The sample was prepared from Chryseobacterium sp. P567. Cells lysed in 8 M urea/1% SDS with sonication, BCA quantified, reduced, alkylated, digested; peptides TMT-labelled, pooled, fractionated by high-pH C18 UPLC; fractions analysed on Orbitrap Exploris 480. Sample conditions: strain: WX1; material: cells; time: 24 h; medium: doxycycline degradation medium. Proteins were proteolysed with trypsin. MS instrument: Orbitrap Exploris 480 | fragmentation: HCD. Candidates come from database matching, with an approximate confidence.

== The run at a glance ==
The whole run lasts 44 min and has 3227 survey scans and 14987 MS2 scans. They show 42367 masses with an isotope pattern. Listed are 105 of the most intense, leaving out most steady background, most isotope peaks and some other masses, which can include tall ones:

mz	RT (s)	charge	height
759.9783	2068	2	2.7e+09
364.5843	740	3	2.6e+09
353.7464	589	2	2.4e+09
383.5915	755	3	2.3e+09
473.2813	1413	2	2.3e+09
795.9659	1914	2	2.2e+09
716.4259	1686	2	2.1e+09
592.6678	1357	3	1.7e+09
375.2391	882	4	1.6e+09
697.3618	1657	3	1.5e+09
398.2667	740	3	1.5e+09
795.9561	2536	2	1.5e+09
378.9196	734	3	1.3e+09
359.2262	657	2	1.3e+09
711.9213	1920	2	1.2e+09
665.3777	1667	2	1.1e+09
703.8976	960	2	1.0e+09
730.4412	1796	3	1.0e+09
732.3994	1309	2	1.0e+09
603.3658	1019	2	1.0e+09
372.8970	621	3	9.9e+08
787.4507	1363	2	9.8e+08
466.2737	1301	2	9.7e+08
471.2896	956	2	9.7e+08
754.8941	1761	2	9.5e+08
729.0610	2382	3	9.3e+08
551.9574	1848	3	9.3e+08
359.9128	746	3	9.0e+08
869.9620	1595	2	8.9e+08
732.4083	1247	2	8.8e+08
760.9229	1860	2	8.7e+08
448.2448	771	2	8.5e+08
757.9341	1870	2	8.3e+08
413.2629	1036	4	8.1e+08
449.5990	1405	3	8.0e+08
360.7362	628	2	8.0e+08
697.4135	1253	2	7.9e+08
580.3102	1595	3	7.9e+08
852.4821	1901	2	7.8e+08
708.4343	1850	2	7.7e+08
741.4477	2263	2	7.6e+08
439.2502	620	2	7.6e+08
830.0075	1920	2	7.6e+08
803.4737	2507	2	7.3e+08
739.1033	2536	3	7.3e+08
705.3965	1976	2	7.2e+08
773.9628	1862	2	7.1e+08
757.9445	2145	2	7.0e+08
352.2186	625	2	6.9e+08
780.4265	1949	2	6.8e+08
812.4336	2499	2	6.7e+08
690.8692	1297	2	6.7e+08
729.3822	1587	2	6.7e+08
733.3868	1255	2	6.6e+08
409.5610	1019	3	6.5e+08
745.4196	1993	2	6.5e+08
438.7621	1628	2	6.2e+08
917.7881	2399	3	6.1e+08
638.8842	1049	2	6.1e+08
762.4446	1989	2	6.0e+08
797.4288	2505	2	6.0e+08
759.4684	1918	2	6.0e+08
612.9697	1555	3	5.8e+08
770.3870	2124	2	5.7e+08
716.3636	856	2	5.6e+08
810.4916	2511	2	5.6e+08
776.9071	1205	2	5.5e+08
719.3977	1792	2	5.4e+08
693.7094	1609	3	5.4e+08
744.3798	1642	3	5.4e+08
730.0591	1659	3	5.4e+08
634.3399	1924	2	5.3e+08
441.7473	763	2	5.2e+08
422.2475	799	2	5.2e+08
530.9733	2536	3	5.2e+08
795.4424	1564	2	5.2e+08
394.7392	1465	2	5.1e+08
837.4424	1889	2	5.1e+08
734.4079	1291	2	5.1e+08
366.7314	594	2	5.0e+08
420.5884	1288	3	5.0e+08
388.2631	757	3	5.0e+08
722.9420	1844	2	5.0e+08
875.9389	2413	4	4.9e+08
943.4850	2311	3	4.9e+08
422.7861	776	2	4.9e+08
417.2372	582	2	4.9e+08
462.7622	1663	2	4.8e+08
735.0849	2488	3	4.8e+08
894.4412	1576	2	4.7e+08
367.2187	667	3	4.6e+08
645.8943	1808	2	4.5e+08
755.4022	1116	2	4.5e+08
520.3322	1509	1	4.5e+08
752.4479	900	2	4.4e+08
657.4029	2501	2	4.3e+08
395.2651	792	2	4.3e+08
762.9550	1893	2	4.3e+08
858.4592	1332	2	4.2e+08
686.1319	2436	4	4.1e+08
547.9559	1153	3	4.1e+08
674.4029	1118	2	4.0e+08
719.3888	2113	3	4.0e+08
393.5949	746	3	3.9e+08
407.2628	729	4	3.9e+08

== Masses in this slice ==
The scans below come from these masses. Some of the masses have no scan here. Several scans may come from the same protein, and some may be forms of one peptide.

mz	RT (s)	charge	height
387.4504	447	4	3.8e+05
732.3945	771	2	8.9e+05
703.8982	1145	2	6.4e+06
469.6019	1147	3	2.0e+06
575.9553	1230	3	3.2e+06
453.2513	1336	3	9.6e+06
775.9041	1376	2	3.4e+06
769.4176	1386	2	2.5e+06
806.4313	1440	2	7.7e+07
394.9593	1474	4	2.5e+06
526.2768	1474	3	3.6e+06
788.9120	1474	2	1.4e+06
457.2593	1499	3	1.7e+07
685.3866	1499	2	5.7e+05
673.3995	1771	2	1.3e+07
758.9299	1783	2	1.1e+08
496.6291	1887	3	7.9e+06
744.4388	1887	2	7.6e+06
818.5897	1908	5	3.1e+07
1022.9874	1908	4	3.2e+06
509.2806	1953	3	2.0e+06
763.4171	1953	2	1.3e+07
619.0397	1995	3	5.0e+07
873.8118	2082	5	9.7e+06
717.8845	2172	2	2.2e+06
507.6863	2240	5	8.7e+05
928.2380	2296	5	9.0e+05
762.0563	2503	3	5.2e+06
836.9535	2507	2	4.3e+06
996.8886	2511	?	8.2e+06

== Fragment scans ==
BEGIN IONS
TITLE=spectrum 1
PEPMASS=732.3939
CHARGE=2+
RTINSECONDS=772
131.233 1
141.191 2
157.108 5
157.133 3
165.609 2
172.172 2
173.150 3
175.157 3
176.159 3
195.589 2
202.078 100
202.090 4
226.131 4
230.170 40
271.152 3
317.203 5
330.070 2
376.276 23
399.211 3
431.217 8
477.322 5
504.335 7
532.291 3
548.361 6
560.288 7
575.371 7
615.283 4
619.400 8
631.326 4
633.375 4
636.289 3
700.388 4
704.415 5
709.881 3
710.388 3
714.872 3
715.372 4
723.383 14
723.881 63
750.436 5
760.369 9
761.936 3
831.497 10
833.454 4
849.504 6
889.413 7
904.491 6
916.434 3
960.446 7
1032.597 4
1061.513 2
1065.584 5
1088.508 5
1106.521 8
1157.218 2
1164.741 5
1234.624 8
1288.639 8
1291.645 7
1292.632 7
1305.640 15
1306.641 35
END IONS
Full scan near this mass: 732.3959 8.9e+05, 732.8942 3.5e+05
What each peak is: y1+ (376.276), y2+ (477.322), y3+ (548.361), y4+ (619.400), y5+ (750.436), y6+ (849.504), y8+ (1065.584), b2+ (271.152), b3+ (399.211), b5+ (615.283), b8+ (916.434), b10+ (1088.508), y6-H2O+ (831.497), p-H2O++ (723.383), p-NH3++ (723.881), tag ion (230.170)
Proposed peptides: {"RNQSEVMAATK(+229.16)": "high, 99%"}
Source protein: Probable malate:quinone oxidoreductase (mqo, A0A411DPT8, Chryseobacterium indologenes)

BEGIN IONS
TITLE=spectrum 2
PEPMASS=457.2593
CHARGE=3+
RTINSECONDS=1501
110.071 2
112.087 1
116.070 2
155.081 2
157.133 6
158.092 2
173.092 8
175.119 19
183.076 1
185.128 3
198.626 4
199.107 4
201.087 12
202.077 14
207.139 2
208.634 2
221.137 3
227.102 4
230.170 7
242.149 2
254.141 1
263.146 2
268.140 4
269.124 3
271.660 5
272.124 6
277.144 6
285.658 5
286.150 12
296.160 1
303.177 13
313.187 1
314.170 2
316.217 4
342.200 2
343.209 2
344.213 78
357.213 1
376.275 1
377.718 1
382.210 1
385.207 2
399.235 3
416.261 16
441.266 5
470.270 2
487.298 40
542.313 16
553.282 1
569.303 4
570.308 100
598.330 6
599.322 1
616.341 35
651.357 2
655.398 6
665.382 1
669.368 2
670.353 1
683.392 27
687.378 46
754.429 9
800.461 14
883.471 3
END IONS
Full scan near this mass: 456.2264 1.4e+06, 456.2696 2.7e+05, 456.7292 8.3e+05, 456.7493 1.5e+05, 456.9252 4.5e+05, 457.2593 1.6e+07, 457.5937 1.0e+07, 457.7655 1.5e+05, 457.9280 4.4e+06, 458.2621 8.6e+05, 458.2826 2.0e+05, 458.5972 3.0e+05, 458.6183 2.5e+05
What each peak is: y1+ (175.119), y2+ (303.177), y3+ (416.261), y3++ (208.634), y4+ (487.298), y5+ (616.341), y6+ (687.378), y7+ (800.461), b1+ (344.213), b2+ (441.266), b3+ (570.308), b4+ (683.392), b5+ (754.429), b6+ (883.471), y1-NH3+ (158.092), y2-NH3+ (286.150), y3-NH3+ (399.235), y4-NH3+ (470.270), y5-H2O+ (598.330), y6-H2O+ (669.368), y6-NH3+ (670.353), b3-NH3+ (553.282), b4-H2O+ (665.382), a1+ (316.217), a3+ (542.313), a4+ (655.398), internal-IA-CO (157.133), internal-AE-CO (173.092), internal-AE-H2O (183.076), internal-IA (185.128), internal-PE-CO (199.107), internal-AE (201.087), internal-PE (227.102), internal-IQ (242.149), internal-AEA (272.124), internal-EIA-H2O (296.160), internal-AIQ (313.187), internal-EIA (314.170), internal-IAEA (385.207), immonium R-NH3 (112.087), tag ion (230.170)
Proposed peptides: {"(+229.16)-NPEIAEAIQR": "high, 99%"}
Source protein: DNA topoisomerase (ATP-hydrolyzing) (EU348_10410, A0A411DMR6, Chryseobacterium indologenes)

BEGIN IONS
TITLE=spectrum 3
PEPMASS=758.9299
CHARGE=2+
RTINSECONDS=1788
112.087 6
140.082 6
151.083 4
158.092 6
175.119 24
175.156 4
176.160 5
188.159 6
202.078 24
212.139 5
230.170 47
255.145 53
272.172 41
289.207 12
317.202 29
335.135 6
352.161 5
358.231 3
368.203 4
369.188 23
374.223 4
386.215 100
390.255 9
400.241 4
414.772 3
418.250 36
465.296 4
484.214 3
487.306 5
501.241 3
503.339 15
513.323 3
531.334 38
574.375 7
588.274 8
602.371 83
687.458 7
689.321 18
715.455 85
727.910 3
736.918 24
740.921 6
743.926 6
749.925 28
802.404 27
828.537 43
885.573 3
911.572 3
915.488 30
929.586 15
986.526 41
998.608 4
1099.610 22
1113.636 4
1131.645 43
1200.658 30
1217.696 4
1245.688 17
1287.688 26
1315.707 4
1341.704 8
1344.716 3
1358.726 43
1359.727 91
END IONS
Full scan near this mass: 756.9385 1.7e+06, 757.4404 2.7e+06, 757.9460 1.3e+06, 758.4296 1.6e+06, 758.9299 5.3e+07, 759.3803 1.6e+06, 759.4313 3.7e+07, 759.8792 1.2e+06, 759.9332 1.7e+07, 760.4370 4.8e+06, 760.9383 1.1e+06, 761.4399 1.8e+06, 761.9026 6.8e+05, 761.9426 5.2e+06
What each peak is: y1+ (175.119), y2+ (272.172), y3+ (386.215), y4+ (501.241), y5+ (588.274), y6+ (689.321), y7+ (802.404), y8+ (915.488), y9+ (986.526), y10+ (1099.610), y11+ (1200.658), b1+ (317.202), b2+ (418.250), b3+ (531.334), b4+ (602.371), b5+ (715.455), b6+ (828.537), b7+ (929.586), b9+ (1131.645), b10+ (1245.688), y1-NH3+ (158.092), y2-NH3+ (255.145), y3-H2O+ (368.203), y3-NH3+ (369.188), y4-NH3+ (484.214), b2-H2O+ (400.241), b3-H2O+ (513.323), b7-H2O+ (911.572), b8-H2O+ (998.608), b9-H2O+ (1113.636), a1+ (289.207), a2+ (390.255), a3+ (503.339), a4+ (574.375), a5+ (687.458), a10+ (1217.696), p-H2O++ (749.925), immonium R-NH3 (112.087), tag ion (230.170)
Proposed peptides: {"(+229.16)-STLAIITSDNPR": "high, 99%"}
Source protein: UDP-N-acetylmuramoyl-L-alanyl-D-glutamate--2,6-diaminopimelate ligase (murE, A0A411DSB2, Chryseobacterium indologenes)

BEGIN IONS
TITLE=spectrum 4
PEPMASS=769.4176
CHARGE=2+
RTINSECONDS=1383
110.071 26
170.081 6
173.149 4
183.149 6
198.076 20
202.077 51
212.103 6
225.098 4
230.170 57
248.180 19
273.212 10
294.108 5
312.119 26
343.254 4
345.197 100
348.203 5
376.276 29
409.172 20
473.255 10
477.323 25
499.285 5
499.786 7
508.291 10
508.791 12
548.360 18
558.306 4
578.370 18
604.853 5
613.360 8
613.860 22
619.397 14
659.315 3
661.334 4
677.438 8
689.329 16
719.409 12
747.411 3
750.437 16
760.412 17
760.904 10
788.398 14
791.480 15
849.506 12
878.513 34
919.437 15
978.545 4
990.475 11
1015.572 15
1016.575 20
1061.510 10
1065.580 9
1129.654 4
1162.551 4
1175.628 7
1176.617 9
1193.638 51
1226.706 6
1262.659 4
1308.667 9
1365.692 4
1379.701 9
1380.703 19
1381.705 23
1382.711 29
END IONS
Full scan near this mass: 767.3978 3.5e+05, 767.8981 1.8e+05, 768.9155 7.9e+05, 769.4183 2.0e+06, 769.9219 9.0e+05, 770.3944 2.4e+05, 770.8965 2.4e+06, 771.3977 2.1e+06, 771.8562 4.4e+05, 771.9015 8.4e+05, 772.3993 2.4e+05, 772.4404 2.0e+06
Compared with scan 1, this peptide measures about 74.05 Da heavier. The peaks in common include that scan's y1+, y2+, y3+, y4+, y5+, y6+ and y8+. Shifted by that mass: that scan's b2+ to 345.197 (b1+ here), b3+ to 473.255 (b2+ here), b5+ to 689.329 (b4+ here), b8+ to 990.475 (b7+ here), b10+ to 1162.551 (b9+ here).
What each peak is: y1+ (376.276), y2+ (477.323), y3+ (548.360), y4+ (619.397), y5+ (750.437), y6+ (849.506), y7+ (978.545), y8+ (1065.580), y9+ (1193.638), b1+ (345.197), b2+ (473.255), b4+ (689.329), b5+ (788.398), b6+ (919.437), b7+ (990.475), b8+ (1061.510), b9+ (1162.551), y9-H2O+ (1175.628), y9-NH3+ (1176.617), a4+ (661.334), p-H2O++ (760.412), p-NH3++ (760.904), tag ion (230.170)
Proposed peptides: {"(+229.16)-N(+0.98)QSEVMAATK(+229.16)": "high, 99%"}
Source protein: Probable malate:quinone oxidoreductase (mqo, A0A411DPT8, Chryseobacterium indologenes)

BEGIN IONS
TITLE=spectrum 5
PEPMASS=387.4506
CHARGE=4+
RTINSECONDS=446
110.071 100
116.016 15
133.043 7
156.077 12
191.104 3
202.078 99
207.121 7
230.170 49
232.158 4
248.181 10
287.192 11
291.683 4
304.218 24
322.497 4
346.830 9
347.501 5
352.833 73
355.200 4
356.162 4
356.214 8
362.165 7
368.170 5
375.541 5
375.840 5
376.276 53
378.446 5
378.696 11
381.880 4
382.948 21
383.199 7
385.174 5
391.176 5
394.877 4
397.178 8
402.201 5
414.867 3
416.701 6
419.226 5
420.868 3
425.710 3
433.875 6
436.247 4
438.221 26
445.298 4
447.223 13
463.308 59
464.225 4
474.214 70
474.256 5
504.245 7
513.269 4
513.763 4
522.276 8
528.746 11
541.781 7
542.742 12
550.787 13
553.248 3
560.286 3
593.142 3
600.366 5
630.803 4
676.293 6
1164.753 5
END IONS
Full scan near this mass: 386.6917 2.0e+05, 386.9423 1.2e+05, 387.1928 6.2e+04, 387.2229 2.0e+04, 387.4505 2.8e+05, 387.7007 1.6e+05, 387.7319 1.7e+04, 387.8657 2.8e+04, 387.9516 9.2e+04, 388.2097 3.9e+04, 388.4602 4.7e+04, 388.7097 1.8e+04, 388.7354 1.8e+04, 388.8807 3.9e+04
What each peak is: y1+ (376.276), y2+ (463.308), y2++ (232.158), y3+ (600.366), y5++ (436.247), y7++ (522.276), y8++ (550.787), y9++ (630.803), y9+++ (420.868), b1+ (287.192), b2+ (447.223), b3+ (504.245), b5+ (676.293), b6++ (416.701), b7++ (474.214), b8++ (542.742), b8+++ (362.165), b9+++ (391.176), y2-H2O+ (445.298), y3-H2O++ (291.683), y7-H2O++ (513.269), y7-NH3++ (513.763), y8-H2O++ (541.781), a2+ (419.226), p-H2O++++ (382.948), immonium H (110.071), immonium C(cam) (133.043), tag ion (230.170), p-H2O++++ isotope (383.199)
Proposed peptides: {"(+229.16)-GC(+57.02)GGDRDHSK(+229.16)": "high, 99%"}
Source protein: UDP-N-acetylmuramoyl-L-alanyl-D-glutamate--2,6-diaminopimelate ligase (murE, A0A411DSB2, Chryseobacterium indologenes)

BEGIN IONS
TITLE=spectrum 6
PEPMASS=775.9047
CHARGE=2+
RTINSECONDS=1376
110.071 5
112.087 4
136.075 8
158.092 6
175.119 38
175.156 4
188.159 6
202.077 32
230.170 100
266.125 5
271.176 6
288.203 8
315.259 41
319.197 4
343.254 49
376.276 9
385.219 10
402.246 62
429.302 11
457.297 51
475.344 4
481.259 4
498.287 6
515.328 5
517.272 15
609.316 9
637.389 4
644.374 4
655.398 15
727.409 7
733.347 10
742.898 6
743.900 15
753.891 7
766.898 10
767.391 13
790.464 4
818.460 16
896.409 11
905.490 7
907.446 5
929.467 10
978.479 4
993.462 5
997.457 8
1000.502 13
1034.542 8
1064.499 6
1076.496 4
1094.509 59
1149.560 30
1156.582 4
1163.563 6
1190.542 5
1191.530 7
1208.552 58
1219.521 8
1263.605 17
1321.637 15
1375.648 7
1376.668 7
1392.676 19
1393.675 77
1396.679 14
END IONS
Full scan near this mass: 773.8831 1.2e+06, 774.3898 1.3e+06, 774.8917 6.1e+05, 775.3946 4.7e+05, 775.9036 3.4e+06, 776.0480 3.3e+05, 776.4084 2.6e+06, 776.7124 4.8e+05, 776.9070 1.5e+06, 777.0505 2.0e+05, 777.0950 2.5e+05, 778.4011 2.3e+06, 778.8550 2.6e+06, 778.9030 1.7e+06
What each peak is: y1+ (175.119), y2+ (288.203), y3+ (402.246), y4+ (517.272), y6+ (733.347), y7+ (896.409), y8+ (997.457), y9+ (1094.509), y10+ (1208.552), b1+ (343.254), b2+ (457.297), b4+ (655.398), b5+ (818.460), b6+ (905.490), b7+ (1034.542), b8+ (1149.560), b9+ (1263.605), y1-NH3+ (158.092), y2-NH3+ (271.176), y3-NH3+ (385.219), y9-H2O+ (1076.496), y10-H2O+ (1190.542), y10-NH3+ (1191.530), b4-H2O+ (637.389), a1+ (315.259), a2+ (429.302), a5+ (790.464), p-H2O++ (766.898), p-NH3++ (767.391), immonium R-NH3 (112.087), immonium Y (136.075), tag ion (230.170)
Proposed peptides: {"(+229.16)-INPTYSEDNIR": "high, 99%"}
Source protein: DNA topoisomerase (ATP-hydrolyzing) (EU348_10410, A0A411DMR6, Chryseobacterium indologenes)

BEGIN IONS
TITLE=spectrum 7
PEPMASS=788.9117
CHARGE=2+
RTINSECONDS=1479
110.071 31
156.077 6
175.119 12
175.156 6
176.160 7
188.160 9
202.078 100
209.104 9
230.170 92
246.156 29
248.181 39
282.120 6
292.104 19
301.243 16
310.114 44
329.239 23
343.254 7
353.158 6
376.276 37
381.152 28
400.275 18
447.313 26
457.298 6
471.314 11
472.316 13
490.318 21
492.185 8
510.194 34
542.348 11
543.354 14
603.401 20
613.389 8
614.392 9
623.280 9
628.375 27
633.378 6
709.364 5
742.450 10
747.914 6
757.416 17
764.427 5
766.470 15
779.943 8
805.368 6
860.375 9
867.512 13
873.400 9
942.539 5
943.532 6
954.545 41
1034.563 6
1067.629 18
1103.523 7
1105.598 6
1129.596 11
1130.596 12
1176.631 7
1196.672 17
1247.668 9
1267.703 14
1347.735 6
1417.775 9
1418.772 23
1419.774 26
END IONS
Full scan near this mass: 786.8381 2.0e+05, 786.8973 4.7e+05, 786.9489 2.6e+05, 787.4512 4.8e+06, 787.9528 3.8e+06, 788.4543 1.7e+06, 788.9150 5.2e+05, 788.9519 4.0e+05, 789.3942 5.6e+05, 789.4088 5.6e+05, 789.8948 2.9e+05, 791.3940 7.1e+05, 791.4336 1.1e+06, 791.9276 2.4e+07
What each peak is: y1+ (376.276), y2+ (490.318), y3+ (603.401), y4+ (766.470), y5+ (867.512), y6+ (954.545), y7+ (1067.629), y8+ (1196.672), y9+ (1267.703), b3+ (310.114), b4+ (381.152), b5+ (510.194), b6+ (623.280), b3-H2O+ (292.104), b5-H2O+ (492.185), a3+ (282.120), a4+ (353.158), immonium H (110.071), tag ion (230.170)
Proposed peptides: {"GDHAEISTYLNK(+229.16)": "high, 99%"}
Source protein: 2Fe-2S iron-sulfur cluster binding domain-containing protein (EU348_14180, A0A411DPI6, Chryseobacterium indologenes)

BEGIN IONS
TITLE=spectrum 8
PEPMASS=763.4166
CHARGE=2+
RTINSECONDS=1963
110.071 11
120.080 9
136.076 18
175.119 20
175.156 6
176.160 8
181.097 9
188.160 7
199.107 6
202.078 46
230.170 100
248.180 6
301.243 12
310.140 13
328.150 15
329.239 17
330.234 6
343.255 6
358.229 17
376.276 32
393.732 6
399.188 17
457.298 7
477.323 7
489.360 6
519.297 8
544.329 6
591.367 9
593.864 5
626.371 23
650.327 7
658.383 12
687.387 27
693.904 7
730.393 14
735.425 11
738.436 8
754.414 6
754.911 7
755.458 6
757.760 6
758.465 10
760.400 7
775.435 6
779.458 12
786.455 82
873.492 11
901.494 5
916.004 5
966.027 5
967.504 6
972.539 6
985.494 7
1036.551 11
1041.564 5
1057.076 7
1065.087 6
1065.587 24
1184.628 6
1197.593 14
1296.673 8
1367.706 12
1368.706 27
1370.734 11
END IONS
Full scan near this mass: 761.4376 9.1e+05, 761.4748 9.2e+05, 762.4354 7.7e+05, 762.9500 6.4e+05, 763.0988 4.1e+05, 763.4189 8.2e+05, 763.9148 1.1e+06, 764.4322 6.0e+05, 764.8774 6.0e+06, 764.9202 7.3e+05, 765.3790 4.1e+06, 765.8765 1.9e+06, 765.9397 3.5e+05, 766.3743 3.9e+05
What each peak is: y1+ (175.119), y8+ (967.504), y10+ (1197.593), b1+ (329.239), b5+ (760.400), b6+ (873.492), b7+ (1036.551), a1+ (301.243), p-H2O++ (754.414), immonium Y (136.076), tag ion (230.170), p-H2O++ isotope (754.911)
Proposed peptides: {"(+229.16)-VTENSLYIAMR": "fairly high, 90%"}
Source protein: UDP-N-acetylmuramoyl-L-alanyl-D-glutamate--2,6-diaminopimelate ligase (murE, A0A411DSB2, Chryseobacterium indologenes)

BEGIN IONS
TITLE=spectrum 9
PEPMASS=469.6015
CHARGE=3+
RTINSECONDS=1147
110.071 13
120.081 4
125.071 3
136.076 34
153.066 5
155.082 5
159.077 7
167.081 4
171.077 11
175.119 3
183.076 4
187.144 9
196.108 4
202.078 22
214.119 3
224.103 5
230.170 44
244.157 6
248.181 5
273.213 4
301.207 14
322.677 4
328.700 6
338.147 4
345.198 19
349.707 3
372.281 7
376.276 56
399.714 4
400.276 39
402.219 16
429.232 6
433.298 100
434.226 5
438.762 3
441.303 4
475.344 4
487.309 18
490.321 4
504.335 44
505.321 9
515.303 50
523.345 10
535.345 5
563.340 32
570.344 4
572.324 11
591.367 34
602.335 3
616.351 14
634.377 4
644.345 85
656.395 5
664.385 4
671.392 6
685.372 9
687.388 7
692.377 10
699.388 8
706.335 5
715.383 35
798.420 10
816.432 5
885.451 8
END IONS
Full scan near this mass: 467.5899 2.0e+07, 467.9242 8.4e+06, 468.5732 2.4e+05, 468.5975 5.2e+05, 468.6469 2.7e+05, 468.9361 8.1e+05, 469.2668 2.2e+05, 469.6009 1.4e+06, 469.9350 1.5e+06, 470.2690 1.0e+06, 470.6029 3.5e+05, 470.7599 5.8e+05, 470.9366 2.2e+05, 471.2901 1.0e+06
What each peak is: y1+ (376.276), y2+ (433.298), y3+ (504.335), y4+ (591.367), b1+ (345.198), b2+ (402.219), b3+ (515.303), b4+ (644.345), b5+ (715.383), b6+ (816.432), y3-NH3++ (244.157), b6-H2O+ (798.420), b7-H2O+ (885.451), a3+ (487.309), a4+ (616.351), a5+ (687.388), internal-SA (159.077), tag ion (230.170)
Proposed peptides: {"(+229.16)-N(+0.98)GIEATSAGK(+229.16)": "high, 99%"}
Source protein: Zinc metalloprotease (rseP, A0A411DPE6, Chryseobacterium indologenes)

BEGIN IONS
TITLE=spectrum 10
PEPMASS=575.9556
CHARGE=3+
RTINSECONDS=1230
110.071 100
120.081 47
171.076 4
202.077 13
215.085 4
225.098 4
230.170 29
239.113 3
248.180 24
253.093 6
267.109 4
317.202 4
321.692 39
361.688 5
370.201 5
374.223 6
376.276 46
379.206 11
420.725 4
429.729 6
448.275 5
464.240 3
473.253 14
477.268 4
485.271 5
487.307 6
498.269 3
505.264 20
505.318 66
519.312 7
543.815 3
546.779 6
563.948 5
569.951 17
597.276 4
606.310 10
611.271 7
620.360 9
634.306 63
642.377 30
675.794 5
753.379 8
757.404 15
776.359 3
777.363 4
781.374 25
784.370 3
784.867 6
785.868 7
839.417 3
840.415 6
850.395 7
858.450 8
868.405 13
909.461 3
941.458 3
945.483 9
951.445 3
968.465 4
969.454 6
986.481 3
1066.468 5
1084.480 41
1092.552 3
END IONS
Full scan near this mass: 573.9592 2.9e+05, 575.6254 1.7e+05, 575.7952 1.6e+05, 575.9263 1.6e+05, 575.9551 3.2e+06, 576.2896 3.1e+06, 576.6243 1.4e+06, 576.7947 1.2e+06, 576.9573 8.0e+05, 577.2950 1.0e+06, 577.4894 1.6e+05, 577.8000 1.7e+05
What each peak is: y1+ (376.276), y2+ (505.318), y3+ (642.377), y3++ (321.692), y4+ (757.404), y4++ (379.206), y5+ (858.450), y5++ (429.729), y6+ (945.483), y7+ (1092.552), y7++ (546.779), b1+ (317.202), b2+ (374.223), b3+ (505.264), b4+ (634.306), b5+ (781.374), b6+ (868.405), b7+ (969.454), b8+ (1084.480), b9++ (611.271), b10++ (675.794), y2-H2O+ (487.307), y4-H2O++ (370.201), y5-H2O++ (420.725), y6-H2O++ (464.240), b6-H2O+ (850.395), b7-H2O+ (951.445), b8-H2O+ (1066.468), a3+ (477.268), a4+ (606.310), a5+ (753.379), a6+ (840.415), a7+ (941.458), p-H2O+++ (569.951), internal-DH-CO (225.098), internal-HE-CO (239.113), internal-DH (253.093), internal-HE (267.109), immonium H (110.071), immonium F (120.081), tag ion (230.170)
Proposed peptides: {"(+229.16)-SGMEFSTDHEK(+229.16)": "high, 99%"}
Source protein: Probable malate:quinone oxidoreductase (mqo, A0A411DPT8, Chryseobacterium indologenes)

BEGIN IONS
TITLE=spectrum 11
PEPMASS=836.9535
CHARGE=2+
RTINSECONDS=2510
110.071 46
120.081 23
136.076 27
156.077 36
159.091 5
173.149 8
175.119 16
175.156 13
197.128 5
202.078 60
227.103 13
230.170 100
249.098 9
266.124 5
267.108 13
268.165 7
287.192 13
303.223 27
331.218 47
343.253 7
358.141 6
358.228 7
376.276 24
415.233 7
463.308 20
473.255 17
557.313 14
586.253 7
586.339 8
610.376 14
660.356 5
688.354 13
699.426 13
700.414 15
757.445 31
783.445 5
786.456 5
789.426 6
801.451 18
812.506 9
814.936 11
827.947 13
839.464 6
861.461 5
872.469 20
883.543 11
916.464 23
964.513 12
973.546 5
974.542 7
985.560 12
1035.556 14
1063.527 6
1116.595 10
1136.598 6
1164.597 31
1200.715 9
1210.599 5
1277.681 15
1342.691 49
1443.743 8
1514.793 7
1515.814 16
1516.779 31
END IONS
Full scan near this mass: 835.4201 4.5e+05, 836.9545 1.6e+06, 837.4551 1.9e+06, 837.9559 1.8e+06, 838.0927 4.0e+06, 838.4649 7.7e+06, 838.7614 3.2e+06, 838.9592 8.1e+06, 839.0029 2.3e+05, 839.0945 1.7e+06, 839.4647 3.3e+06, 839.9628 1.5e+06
What each peak is: y1+ (376.276), y2+ (463.308), y3+ (610.376), y4+ (757.445), y5+ (872.469), y6+ (985.560), y7+ (1116.595), y9+ (1342.691), b1+ (331.218), b3+ (557.313), b4+ (688.354), b6+ (916.464), b7+ (1063.527), b8+ (1210.599), a1+ (303.223), a4+ (660.356), p-H2O++ (827.947), internal-PEM (358.141), internal-PEMID (586.253), immonium F (120.081), tag ion (230.170)
Proposed peptides: {"(+229.16)-TPEMIDFFSK(+229.16)": "high, 99%"}
Source protein: Aminopeptidase N (EU348_04220, A0A411DJC4, Chryseobacterium indologenes)

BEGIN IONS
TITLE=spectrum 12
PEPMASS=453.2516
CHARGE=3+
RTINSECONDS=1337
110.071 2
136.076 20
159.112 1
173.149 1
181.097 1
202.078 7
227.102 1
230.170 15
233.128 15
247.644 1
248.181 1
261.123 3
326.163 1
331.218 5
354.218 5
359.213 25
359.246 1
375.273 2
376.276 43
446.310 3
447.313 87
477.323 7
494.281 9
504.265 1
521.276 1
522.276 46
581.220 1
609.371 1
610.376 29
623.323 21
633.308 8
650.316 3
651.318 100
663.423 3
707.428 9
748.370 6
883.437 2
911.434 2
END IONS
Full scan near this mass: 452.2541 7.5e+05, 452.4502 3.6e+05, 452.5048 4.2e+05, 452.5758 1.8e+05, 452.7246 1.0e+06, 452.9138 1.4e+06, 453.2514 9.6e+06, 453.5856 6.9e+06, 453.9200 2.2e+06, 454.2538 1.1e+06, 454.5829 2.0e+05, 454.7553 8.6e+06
What each peak is: y1+ (376.276), y2+ (447.313), y3+ (610.376), y4+ (707.428), y4++ (354.218), b1+ (359.213), b2+ (522.276), b3+ (651.318), b4+ (748.370), b5+ (911.434), y1-NH3+ (359.246), b2-H2O+ (504.265), b3-H2O+ (633.308), a1+ (331.218), a2+ (494.281), a3+ (623.323), a5+ (883.437), internal-EP (227.102), internal-PY-CO (233.128), internal-PY (261.123), immonium Y (136.076), tag ion (230.170)
Proposed peptides: {"(+229.16)-EYEPYAK(+229.16)": "high, 99%"}
Source protein: Aminopeptidase N (EU348_04220, A0A411DJC4, Chryseobacterium indologenes)

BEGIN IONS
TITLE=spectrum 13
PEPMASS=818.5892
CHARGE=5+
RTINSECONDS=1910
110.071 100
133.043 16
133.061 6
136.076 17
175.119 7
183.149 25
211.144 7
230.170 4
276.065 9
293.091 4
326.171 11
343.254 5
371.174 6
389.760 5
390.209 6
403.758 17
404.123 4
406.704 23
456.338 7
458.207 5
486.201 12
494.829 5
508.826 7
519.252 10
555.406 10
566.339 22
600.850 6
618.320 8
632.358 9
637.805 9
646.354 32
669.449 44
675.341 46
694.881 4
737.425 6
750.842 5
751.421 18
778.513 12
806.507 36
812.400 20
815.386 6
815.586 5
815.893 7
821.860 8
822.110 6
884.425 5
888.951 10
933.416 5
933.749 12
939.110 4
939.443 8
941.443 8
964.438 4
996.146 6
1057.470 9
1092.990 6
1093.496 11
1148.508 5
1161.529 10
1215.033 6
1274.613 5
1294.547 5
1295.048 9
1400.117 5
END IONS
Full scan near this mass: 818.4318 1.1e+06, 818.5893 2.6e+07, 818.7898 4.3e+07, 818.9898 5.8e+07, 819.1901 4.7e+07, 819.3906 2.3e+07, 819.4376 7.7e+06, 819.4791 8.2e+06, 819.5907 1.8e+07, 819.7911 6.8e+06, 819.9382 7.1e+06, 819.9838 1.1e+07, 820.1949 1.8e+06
What each peak is: y1+ (175.119), y3+ (390.209), y4+ (519.252), y5+ (618.320), y6+ (675.341), y7+ (812.400), y7++ (406.704), y8+ (941.443), y10+ (1161.529), y11+ (1274.613), y11++ (637.805), y14++ (815.893), y15++ (884.425), y16++ (964.438), y18++ (1057.470), y19++ (1092.990), y22++ (1294.547), y24+++ (933.416), b1+ (343.254), b2+ (456.338), b3+ (555.406), b4+ (669.449), b5+ (806.507), b5++ (403.758), b7++ (508.826), b8++ (566.339), b9++ (646.354), b10++ (694.881), b11++ (751.421), b13++ (888.951), b22+++ (939.110), y13-NH3++ (750.842), y20-NH3++ (1148.508), a5+ (778.513), internal-PL-CO (183.149), internal-PL (211.144), internal-DC(+57.02) (276.065), internal-PLD (326.171), internal-C(+57.02)PI (371.174), internal-C(+57.02)DQ (404.123), internal-PLDC(+57.02) (486.201), immonium H (110.071), immonium C(cam) (133.043), immonium Y (136.076), tag ion (230.170), y24+++ isotope (933.749), b22+++ isotope (939.443), y19++ isotope (1093.496), y22++ isotope (1295.048)
Proposed peptides: {"(+229.16)-LLVNHPLDC(+57.02)PIC(+57.02)DQAGEC(+57.02)HLQDLGYEHGVENTR": "high, 99%"}
Source protein: 2Fe-2S iron-sulfur cluster binding domain-containing protein (EU348_14180, A0A411DPI6, Chryseobacterium indologenes)

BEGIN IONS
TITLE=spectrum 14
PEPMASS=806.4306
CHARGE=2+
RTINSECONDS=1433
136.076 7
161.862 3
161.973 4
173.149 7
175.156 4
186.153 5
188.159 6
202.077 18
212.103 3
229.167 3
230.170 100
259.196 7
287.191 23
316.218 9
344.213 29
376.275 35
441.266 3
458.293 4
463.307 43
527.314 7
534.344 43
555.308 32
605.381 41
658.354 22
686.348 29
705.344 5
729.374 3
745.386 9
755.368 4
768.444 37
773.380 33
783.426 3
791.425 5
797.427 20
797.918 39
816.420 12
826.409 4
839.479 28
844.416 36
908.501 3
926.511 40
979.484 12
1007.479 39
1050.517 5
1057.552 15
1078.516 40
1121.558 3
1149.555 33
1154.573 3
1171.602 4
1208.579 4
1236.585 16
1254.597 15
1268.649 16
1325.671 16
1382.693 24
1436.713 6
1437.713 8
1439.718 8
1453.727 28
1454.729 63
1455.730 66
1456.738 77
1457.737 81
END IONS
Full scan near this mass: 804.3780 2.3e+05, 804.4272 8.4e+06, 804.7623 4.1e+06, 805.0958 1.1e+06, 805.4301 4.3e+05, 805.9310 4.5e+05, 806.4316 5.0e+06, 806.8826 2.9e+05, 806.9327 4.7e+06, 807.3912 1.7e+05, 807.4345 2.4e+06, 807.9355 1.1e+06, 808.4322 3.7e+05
What each peak is: y1+ (376.275), y2+ (463.307), y3+ (534.344), y4+ (605.381), y5+ (768.444), y6+ (839.479), y7+ (926.511), y8+ (1057.552), y9+ (1171.602), y10+ (1268.649), y11+ (1325.671), b1+ (287.191), b2+ (344.213), b3+ (441.266), b4+ (555.308), b5+ (686.348), b6+ (773.380), b7+ (844.416), b8+ (1007.479), b9+ (1078.516), b10+ (1149.555), b11+ (1236.585), y7-H2O+ (908.501), y9-NH3+ (1154.573), b6-H2O+ (755.368), b7-H2O+ (826.409), a1+ (259.196), a2+ (316.218), a4+ (527.314), a5+ (658.354), a6+ (745.386), a7+ (816.420), a8+ (979.484), a9+ (1050.517), a10+ (1121.558), p-H2O++ (797.427), p-NH3++ (797.918), internal-PN (212.103), immonium Y (136.076), tag ion (230.170)
Proposed peptides: {"(+229.16)-GGPNMSAYAASK(+229.16)": "high, 99%"}
Source protein: 3-ketoacyl-ACP reductase (EU348_17085, A0A411DQZ3, Chryseobacterium indologenes)

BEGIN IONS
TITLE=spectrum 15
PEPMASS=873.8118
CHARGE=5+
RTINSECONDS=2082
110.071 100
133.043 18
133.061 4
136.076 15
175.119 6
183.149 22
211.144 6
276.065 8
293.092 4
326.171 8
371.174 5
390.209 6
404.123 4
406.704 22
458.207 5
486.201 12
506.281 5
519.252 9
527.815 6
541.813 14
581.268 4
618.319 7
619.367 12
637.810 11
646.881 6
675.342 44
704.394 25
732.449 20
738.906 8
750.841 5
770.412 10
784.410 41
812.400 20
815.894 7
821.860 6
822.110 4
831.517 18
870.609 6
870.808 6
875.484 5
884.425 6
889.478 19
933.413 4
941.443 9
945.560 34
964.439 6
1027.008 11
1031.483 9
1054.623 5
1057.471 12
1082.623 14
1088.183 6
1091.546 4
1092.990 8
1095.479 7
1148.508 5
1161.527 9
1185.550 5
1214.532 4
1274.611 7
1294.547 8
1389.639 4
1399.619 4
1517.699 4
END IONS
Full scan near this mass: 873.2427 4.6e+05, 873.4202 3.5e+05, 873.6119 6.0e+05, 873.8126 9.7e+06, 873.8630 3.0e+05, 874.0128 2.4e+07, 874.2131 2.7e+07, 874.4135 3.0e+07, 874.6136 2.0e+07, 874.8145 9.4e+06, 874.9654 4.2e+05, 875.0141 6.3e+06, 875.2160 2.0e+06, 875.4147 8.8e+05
Relative to scan 13, the neutral mass is about 276.11 Da heavier. The peaks in common include that scan's y11++, y14++, y15++, y16++, y18++, y19++, y22++ and y24+++. Moved by the same mass: that scan's b1+ to 619.367 (b3+ here), b2+ to 732.449 (b4+ here), b3+ to 831.517 (b5+ here), b4+ to 945.560 (b6+ here), b5+ to 1082.623 (b7+ here).
What each peak is: y1+ (175.119), y3+ (390.209), y4+ (519.252), y5+ (618.319), y6+ (675.342), y7+ (812.400), y7++ (406.704), y8+ (941.443), y10+ (1161.527), y10++ (581.268), y11+ (1274.611), y11++ (637.810), y12+ (1389.639), y13+ (1517.699), y14++ (815.894), y15++ (884.425), y16++ (964.439), y18++ (1057.471), y19++ (1092.990), y21++ (1214.532), y22++ (1294.547), y24++ (1399.619), y24+++ (933.413), b2+ (506.281), b3+ (619.367), b4+ (732.449), b5+ (831.517), b6+ (945.560), b7+ (1082.623), b7++ (541.813), b9++ (646.881), b10++ (704.394), b11++ (784.410), b13++ (889.478), b15++ (1027.008), y13-NH3++ (750.841), y20-NH3++ (1148.508), a7+ (1054.623), internal-PL-CO (183.149), internal-PL (211.144), internal-DC(+57.02) (276.065), internal-PLD (326.171), internal-C(+57.02)PI (371.174), internal-C(+57.02)DQ (404.123), internal-PLDC(+57.02) (486.201), immonium H (110.071), immonium C(cam) (133.043), immonium Y (136.076)
Proposed peptides: {"(+229.16)-EFLLVNHPLDC(+57.02)PIC(+57.02)DQAGEC(+57.02)HLQDLGYEHGVENTR": "high, 99%"}
Source protein: 2Fe-2S iron-sulfur cluster binding domain-containing protein (EU348_14180, A0A411DPI6, Chryseobacterium indologenes)

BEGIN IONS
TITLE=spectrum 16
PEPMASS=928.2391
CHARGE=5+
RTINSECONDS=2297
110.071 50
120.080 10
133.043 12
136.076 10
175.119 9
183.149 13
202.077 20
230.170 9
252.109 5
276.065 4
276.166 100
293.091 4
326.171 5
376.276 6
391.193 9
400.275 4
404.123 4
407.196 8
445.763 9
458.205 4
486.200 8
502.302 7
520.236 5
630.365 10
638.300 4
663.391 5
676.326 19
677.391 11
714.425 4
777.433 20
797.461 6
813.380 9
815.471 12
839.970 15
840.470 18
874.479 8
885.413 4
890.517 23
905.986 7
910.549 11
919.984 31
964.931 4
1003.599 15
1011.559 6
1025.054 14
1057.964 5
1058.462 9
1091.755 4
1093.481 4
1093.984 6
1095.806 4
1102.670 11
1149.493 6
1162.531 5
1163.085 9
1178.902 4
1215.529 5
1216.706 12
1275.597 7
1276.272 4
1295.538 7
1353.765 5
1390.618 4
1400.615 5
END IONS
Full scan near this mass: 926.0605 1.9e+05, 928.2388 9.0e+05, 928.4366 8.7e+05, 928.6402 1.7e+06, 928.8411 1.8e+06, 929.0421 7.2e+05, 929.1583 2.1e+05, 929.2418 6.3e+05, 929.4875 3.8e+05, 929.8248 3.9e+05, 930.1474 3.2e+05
What each peak is: y1+ (175.119), y2+ (276.166), y3+ (391.193), y4+ (520.236), y6+ (676.326), y7+ (813.380), y7++ (407.196), y11+ (1275.597), y11++ (638.300), y12+ (1390.618), y16++ (964.931), y18++ (1057.964), y19++ (1093.481), b2+ (400.275), b4+ (630.365), b5+ (777.433), b6+ (890.517), b7+ (1003.599), b8+ (1102.670), b9+ (1216.706), b10+ (1353.765), b10++ (677.391), b13++ (839.970), b14++ (919.984), b16++ (1025.054), y4-NH3++ (252.109), internal-DC(+57.02) (276.065), internal-PLD (326.171), internal-C(+57.02)DQ (404.123), internal-PLDC(+57.02) (486.200), immonium H (110.071), immonium F (120.080), immonium C(cam) (133.043), immonium Y (136.076), tag ion (230.170), b13++ isotope (840.470), y18++ isotope (1058.462), y19++ isotope (1093.984)
Proposed peptides: {"(+229.16)-AVTEFLLVNHPLDC(+57.02)PIC(+57.02)DQAGEC(+57.02)HLQDLGYEHGVEN(+0.98)TR": "high, 99%"}
Source protein: 2Fe-2S iron-sulfur cluster binding domain-containing protein (EU348_14180, A0A411DPI6, Chryseobacterium indologenes)

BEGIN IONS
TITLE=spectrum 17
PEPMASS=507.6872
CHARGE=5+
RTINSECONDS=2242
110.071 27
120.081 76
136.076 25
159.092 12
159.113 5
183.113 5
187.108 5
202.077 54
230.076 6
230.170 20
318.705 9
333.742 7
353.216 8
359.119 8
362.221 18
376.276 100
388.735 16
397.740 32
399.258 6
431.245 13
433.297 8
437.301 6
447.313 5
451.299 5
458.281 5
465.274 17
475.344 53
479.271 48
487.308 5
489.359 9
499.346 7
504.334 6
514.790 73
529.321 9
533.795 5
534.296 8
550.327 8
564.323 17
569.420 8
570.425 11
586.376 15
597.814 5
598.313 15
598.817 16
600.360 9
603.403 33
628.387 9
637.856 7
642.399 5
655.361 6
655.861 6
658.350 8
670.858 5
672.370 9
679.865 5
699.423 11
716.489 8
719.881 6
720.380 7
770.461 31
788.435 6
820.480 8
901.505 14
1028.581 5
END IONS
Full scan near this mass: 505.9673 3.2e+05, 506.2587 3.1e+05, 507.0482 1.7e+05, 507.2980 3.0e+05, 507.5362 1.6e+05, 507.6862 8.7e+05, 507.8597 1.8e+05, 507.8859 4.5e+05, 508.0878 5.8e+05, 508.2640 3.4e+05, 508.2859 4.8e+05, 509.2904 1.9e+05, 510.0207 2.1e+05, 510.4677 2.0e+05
What each peak is: y1+ (376.276), y2+ (475.344), y3+ (603.403), y4+ (716.489), b3+ (499.346), b4++ (318.705), b5++ (362.221), b6++ (397.740), b7++ (479.271), b8+ (1028.581), b8++ (514.790), b9++ (564.323), b10++ (637.856), y3-NH3+ (586.376), b5-H2O++ (353.216), b6-H2O++ (388.735), b11-H2O++ (672.370), internal-SV-CO (159.113), internal-SV (187.108), internal-DN (230.076), internal-DNE (359.119), immonium H (110.071), immonium F (120.081), immonium Y (136.076), tag ion (230.170)
Proposed peptides: {"(+229.16)-LGVHSAYAVFSVDNEIQVK(+229.16)": "high, 99%"}
Source protein: 3-ketoacyl-ACP reductase (EU348_17085, A0A411DQZ3, Chryseobacterium indologenes)

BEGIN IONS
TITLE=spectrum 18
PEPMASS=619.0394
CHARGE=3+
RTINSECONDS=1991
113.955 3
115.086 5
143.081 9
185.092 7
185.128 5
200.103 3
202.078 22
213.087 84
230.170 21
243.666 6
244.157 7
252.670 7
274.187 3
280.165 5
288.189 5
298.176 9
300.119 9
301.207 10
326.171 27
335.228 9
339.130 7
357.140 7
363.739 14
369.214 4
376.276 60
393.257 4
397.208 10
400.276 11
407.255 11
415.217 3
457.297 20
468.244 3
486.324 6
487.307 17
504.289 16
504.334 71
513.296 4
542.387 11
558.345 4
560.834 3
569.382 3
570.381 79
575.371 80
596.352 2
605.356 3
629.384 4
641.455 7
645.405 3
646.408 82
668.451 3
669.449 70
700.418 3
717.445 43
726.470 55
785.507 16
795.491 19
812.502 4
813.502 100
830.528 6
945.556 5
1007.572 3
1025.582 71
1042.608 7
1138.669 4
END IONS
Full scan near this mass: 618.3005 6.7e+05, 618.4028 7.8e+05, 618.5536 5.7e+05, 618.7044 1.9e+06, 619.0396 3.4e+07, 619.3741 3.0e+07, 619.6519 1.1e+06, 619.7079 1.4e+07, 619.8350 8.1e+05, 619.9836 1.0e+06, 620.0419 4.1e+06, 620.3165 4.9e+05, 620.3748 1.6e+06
What each peak is: y1+ (376.276), y2+ (504.334), y2++ (252.670), y3+ (575.371), y3++ (288.189), y9++ (605.356), y2-H2O+ (486.324), y2-NH3+ (487.307), y2-NH3++ (244.157), y3-NH3+ (558.345), y9-H2O++ (596.352), tag ion (230.170)
Proposed peptides: {"(+229.16)-TTLTLHAIAEAQK(+229.16)": "medium, 80%", "(+229.16)-TTLTLAHIAEAQK(+229.16)": "very low, 5%", "other": "very low, 15%"}
Source protein: Protein RecA (recA, A0A411DKG0, Chryseobacterium indologenes), if the peptide is right

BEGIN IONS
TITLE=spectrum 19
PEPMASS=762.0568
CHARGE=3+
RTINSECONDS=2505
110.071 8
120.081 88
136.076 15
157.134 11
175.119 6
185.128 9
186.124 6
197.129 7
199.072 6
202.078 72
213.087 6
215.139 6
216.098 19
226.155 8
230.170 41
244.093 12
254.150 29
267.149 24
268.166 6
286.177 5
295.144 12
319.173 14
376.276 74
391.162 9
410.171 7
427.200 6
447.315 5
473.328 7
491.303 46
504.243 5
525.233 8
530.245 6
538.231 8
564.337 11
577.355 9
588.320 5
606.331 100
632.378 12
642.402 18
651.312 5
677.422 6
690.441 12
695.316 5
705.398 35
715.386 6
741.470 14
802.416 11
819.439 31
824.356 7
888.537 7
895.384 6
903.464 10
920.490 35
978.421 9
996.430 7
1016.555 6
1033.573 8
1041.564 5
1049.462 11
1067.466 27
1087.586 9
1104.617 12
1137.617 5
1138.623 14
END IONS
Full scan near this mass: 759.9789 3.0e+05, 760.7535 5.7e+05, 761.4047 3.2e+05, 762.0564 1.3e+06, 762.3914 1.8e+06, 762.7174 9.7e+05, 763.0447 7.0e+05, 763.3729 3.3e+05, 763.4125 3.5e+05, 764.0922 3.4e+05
What each peak is: y1+ (376.276), y2+ (491.303), y3+ (606.331), y4+ (705.398), y5+ (819.439), y6+ (920.490), y7+ (1033.573), y8+ (1104.617), b2+ (295.144), b3+ (410.171), b4+ (538.231), b5+ (651.312), b7+ (895.384), b8+ (996.430), b9+ (1067.466), y3-H2O+ (588.320), y5-NH3+ (802.416), y6-NH3+ (903.464), y7-NH3+ (1016.555), y8-NH3+ (1087.586), b8-H2O+ (978.421), b9-H2O+ (1049.462), a2+ (267.149), internal-AI-CO (157.134), internal-AI (185.128), internal-IT-H2O (197.129), internal-IT (215.139), internal-TN (216.098), internal-DQ (244.093), internal-TAI-H2O (268.166), internal-TAI (286.177), internal-FDQ (391.162), internal-FDQL (504.243), immonium F (120.081), tag ion (230.170)
Proposed peptides: {"FFDQLEDTAIAITNVDDK(+229.16)": "high, 99%"}
Source protein: UDP-N-acetylmuramoyl-L-alanyl-D-glutamate--2,6-diaminopimelate ligase (murE, A0A411DSB2, Chryseobacterium indologenes)

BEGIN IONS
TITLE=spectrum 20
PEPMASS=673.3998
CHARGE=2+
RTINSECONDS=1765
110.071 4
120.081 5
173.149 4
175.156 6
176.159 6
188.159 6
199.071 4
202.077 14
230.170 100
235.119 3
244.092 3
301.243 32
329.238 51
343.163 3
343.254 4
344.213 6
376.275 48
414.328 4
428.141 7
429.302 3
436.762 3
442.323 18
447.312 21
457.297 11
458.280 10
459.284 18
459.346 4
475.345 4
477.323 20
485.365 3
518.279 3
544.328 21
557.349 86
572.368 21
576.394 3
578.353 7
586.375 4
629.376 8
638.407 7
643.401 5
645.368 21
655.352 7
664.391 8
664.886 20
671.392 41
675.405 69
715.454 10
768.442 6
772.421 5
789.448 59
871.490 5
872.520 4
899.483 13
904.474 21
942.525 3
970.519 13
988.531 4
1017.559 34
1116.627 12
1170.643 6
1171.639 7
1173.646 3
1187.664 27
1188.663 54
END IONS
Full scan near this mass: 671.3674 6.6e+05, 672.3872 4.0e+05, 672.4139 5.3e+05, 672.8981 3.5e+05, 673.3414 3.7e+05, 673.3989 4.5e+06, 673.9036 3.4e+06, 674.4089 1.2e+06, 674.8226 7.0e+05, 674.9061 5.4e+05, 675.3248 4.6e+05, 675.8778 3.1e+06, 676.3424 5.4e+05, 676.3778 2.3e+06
What each peak is: y1+ (376.275), y2+ (447.312), y3+ (578.353), y4+ (675.405), y5+ (789.448), y6+ (904.474), y7+ (1017.559), b1+ (329.238), b2+ (442.323), b3+ (557.349), b4+ (671.392), b5+ (768.442), b6+ (899.483), b7+ (970.519), y2-H2O+ (429.302), y5-NH3+ (772.421), a1+ (301.243), a2+ (414.328), a4+ (643.401), a6+ (871.490), a7+ (942.525), p-H2O++ (664.391), p-NH3++ (664.886), internal-LDN (343.163), tag ion (230.170)
Proposed peptides: {"(+229.16)-VLDNPMAK(+229.16)": "high, 99%"}
Source protein: 2Fe-2S iron-sulfur cluster binding domain-containing protein (EU348_14180, A0A411DPI6, Chryseobacterium indologenes)

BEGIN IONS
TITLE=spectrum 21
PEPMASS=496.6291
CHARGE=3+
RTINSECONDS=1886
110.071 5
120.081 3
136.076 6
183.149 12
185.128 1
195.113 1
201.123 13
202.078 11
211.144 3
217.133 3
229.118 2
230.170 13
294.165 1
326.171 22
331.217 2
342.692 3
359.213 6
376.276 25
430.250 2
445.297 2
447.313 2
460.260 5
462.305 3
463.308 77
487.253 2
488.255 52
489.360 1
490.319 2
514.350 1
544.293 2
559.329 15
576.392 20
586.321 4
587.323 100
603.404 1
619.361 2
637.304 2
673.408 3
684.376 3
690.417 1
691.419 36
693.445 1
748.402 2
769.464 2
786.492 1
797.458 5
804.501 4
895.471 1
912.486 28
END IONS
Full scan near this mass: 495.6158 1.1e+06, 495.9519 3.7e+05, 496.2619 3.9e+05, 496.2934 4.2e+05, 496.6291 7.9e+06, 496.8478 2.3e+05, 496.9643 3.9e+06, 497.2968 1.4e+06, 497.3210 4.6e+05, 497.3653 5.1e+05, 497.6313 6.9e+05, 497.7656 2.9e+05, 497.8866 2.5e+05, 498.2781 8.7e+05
What each peak is: y1+ (376.276), y2+ (463.308), y3+ (576.392), y4+ (691.419), y5+ (804.501), b1+ (359.213), b2+ (488.255), b3+ (587.323), b4+ (684.376), b5+ (797.458), b6+ (912.486), y2-H2O+ (445.297), y4-H2O+ (673.408), y5-H2O+ (786.492), a1+ (331.217), a2+ (460.260), a3+ (559.329), a5+ (769.464), internal-PI-CO (183.149), internal-IS (201.123), internal-PI (211.144), internal-EV (229.118), internal-EVP (326.171), tag ion (230.170)
Proposed peptides: {"(+229.16)-EEVPIDISK(+229.16)": "high, 99%"}
Source protein: Zinc metalloprotease (rseP, A0A411DPE6, Chryseobacterium indologenes)

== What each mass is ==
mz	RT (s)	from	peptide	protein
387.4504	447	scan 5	(+229.16)-GC(+57.02)GGDRDHSK(+229.16)	murE
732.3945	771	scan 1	RNQSEVMAATK(+229.16)	mqo
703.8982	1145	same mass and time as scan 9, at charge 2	(+229.16)-N(+0.98)GIEATSAGK(+229.16)	rseP
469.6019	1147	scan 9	(+229.16)-N(+0.98)GIEATSAGK(+229.16)	rseP
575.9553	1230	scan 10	(+229.16)-SGMEFSTDHEK(+229.16)	mqo
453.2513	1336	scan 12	(+229.16)-EYEPYAK(+229.16)	Aminopeptidase N (A0A411DJC4)
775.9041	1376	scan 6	(+229.16)-INPTYSEDNIR	DNA topoisomerase (ATP-hydrolyzing) (A0A411DMR6)
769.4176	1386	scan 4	(+229.16)-N(+0.98)QSEVMAATK(+229.16)	mqo
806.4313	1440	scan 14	(+229.16)-GGPNMSAYAASK(+229.16)	3-ketoacyl-ACP reductase (A0A411DQZ3)
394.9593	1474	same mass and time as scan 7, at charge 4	GDHAEISTYLNK(+229.16)	2Fe-2S iron-sulfur cluster binding domain-containing protein (A0A411DPI6)
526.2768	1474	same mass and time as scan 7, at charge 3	GDHAEISTYLNK(+229.16)	2Fe-2S iron-sulfur cluster binding domain-containing protein (A0A411DPI6)
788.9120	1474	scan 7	GDHAEISTYLNK(+229.16)	2Fe-2S iron-sulfur cluster binding domain-containing protein (A0A411DPI6)
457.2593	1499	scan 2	(+229.16)-NPEIAEAIQR	DNA topoisomerase (ATP-hydrolyzing) (A0A411DMR6)
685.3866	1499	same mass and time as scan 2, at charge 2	(+229.16)-NPEIAEAIQR	DNA topoisomerase (ATP-hydrolyzing) (A0A411DMR6)
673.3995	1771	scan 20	(+229.16)-VLDNPMAK(+229.16)	2Fe-2S iron-sulfur cluster binding domain-containing protein (A0A411DPI6)
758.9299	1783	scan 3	(+229.16)-STLAIITSDNPR	murE
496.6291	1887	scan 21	(+229.16)-EEVPIDISK(+229.16)	rseP
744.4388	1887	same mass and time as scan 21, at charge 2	(+229.16)-EEVPIDISK(+229.16)	rseP
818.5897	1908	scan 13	(+229.16)-LLVNHPLDC(+57.02)PIC(+57.02)DQAGEC(+57.02)HLQDLGYEHGVENTR	2Fe-2S iron-sulfur cluster binding domain-containing protein (A0A411DPI6)
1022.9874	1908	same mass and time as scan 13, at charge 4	(+229.16)-LLVNHPLDC(+57.02)PIC(+57.02)DQAGEC(+57.02)HLQDLGYEHGVENTR	2Fe-2S iron-sulfur cluster binding domain-containing protein (A0A411DPI6)
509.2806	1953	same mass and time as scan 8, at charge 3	(+229.16)-VTENSLYIAMR	murE
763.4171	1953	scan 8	(+229.16)-VTENSLYIAMR	murE
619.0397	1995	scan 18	(+229.16)-TTLTLHAIAEAQK(+229.16) (uncertain)	recA, if the peptide is right
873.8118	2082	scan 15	(+229.16)-EFLLVNHPLDC(+57.02)PIC(+57.02)DQAGEC(+57.02)HLQDLGYEHGVENTR	2Fe-2S iron-sulfur cluster binding domain-containing protein (A0A411DPI6)
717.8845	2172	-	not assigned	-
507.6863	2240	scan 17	(+229.16)-LGVHSAYAVFSVDNEIQVK(+229.16)	3-ketoacyl-ACP reductase (A0A411DQZ3)
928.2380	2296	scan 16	(+229.16)-AVTEFLLVNHPLDC(+57.02)PIC(+57.02)DQAGEC(+57.02)HLQDLGYEHGVEN(+0.98)TR	2Fe-2S iron-sulfur cluster binding domain-containing protein (A0A411DPI6)
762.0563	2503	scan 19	FFDQLEDTAIAITNVDDK(+229.16)	murE
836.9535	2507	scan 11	(+229.16)-TPEMIDFFSK(+229.16)	Aminopeptidase N (A0A411DJC4)
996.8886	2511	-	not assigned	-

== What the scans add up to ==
- Scans 1, 4 and 10: 3 peptides of Probable malate:quinone oxidoreductase (mqo, A0A411DPT8, Chryseobacterium indologenes). These scans cover residues 149-159 and 171-181 of its 501 residues.
- Scans 2 and 6: 2 peptides of DNA topoisomerase (ATP-hydrolyzing) (EU348_10410, A0A411DMR6, Chryseobacterium indologenes). These scans cover residues 5-15 and 349-358 of its 628 residues.
- Scans 3, 5, 8 and 19: 4 peptides of UDP-N-acetylmuramoyl-L-alanyl-D-glutamate--2,6-diaminopimelate ligase (murE, A0A411DSB2, Chryseobacterium indologenes). These scans cover residues 33-43, 223-240, 373-382 and 394-405 of its 486 residues.
- Scans 7, 13, 15, 16 and 20: 5 peptides of 2Fe-2S iron-sulfur cluster binding domain-containing protein (EU348_14180, A0A411DPI6, Chryseobacterium indologenes). These scans cover residues 103-140, 189-200 and 317-324 of its 332 residues.
- Scans 9 and 21: 2 peptides of Zinc metalloprotease (rseP, A0A411DPE6, Chryseobacterium indologenes). These scans cover residues 81-89 and 185-194 of its 496 residues.
- Scans 11 and 12: 2 peptides of Aminopeptidase N (EU348_04220, A0A411DJC4, Chryseobacterium indologenes). These scans cover residues 260-266 and 272-281 of its 836 residues.
- Scans 14 and 17: 2 peptides of 3-ketoacyl-ACP reductase (EU348_17085, A0A411DQZ3, Chryseobacterium indologenes). These scans cover residues 52-70 and 147-158 of its 237 residues.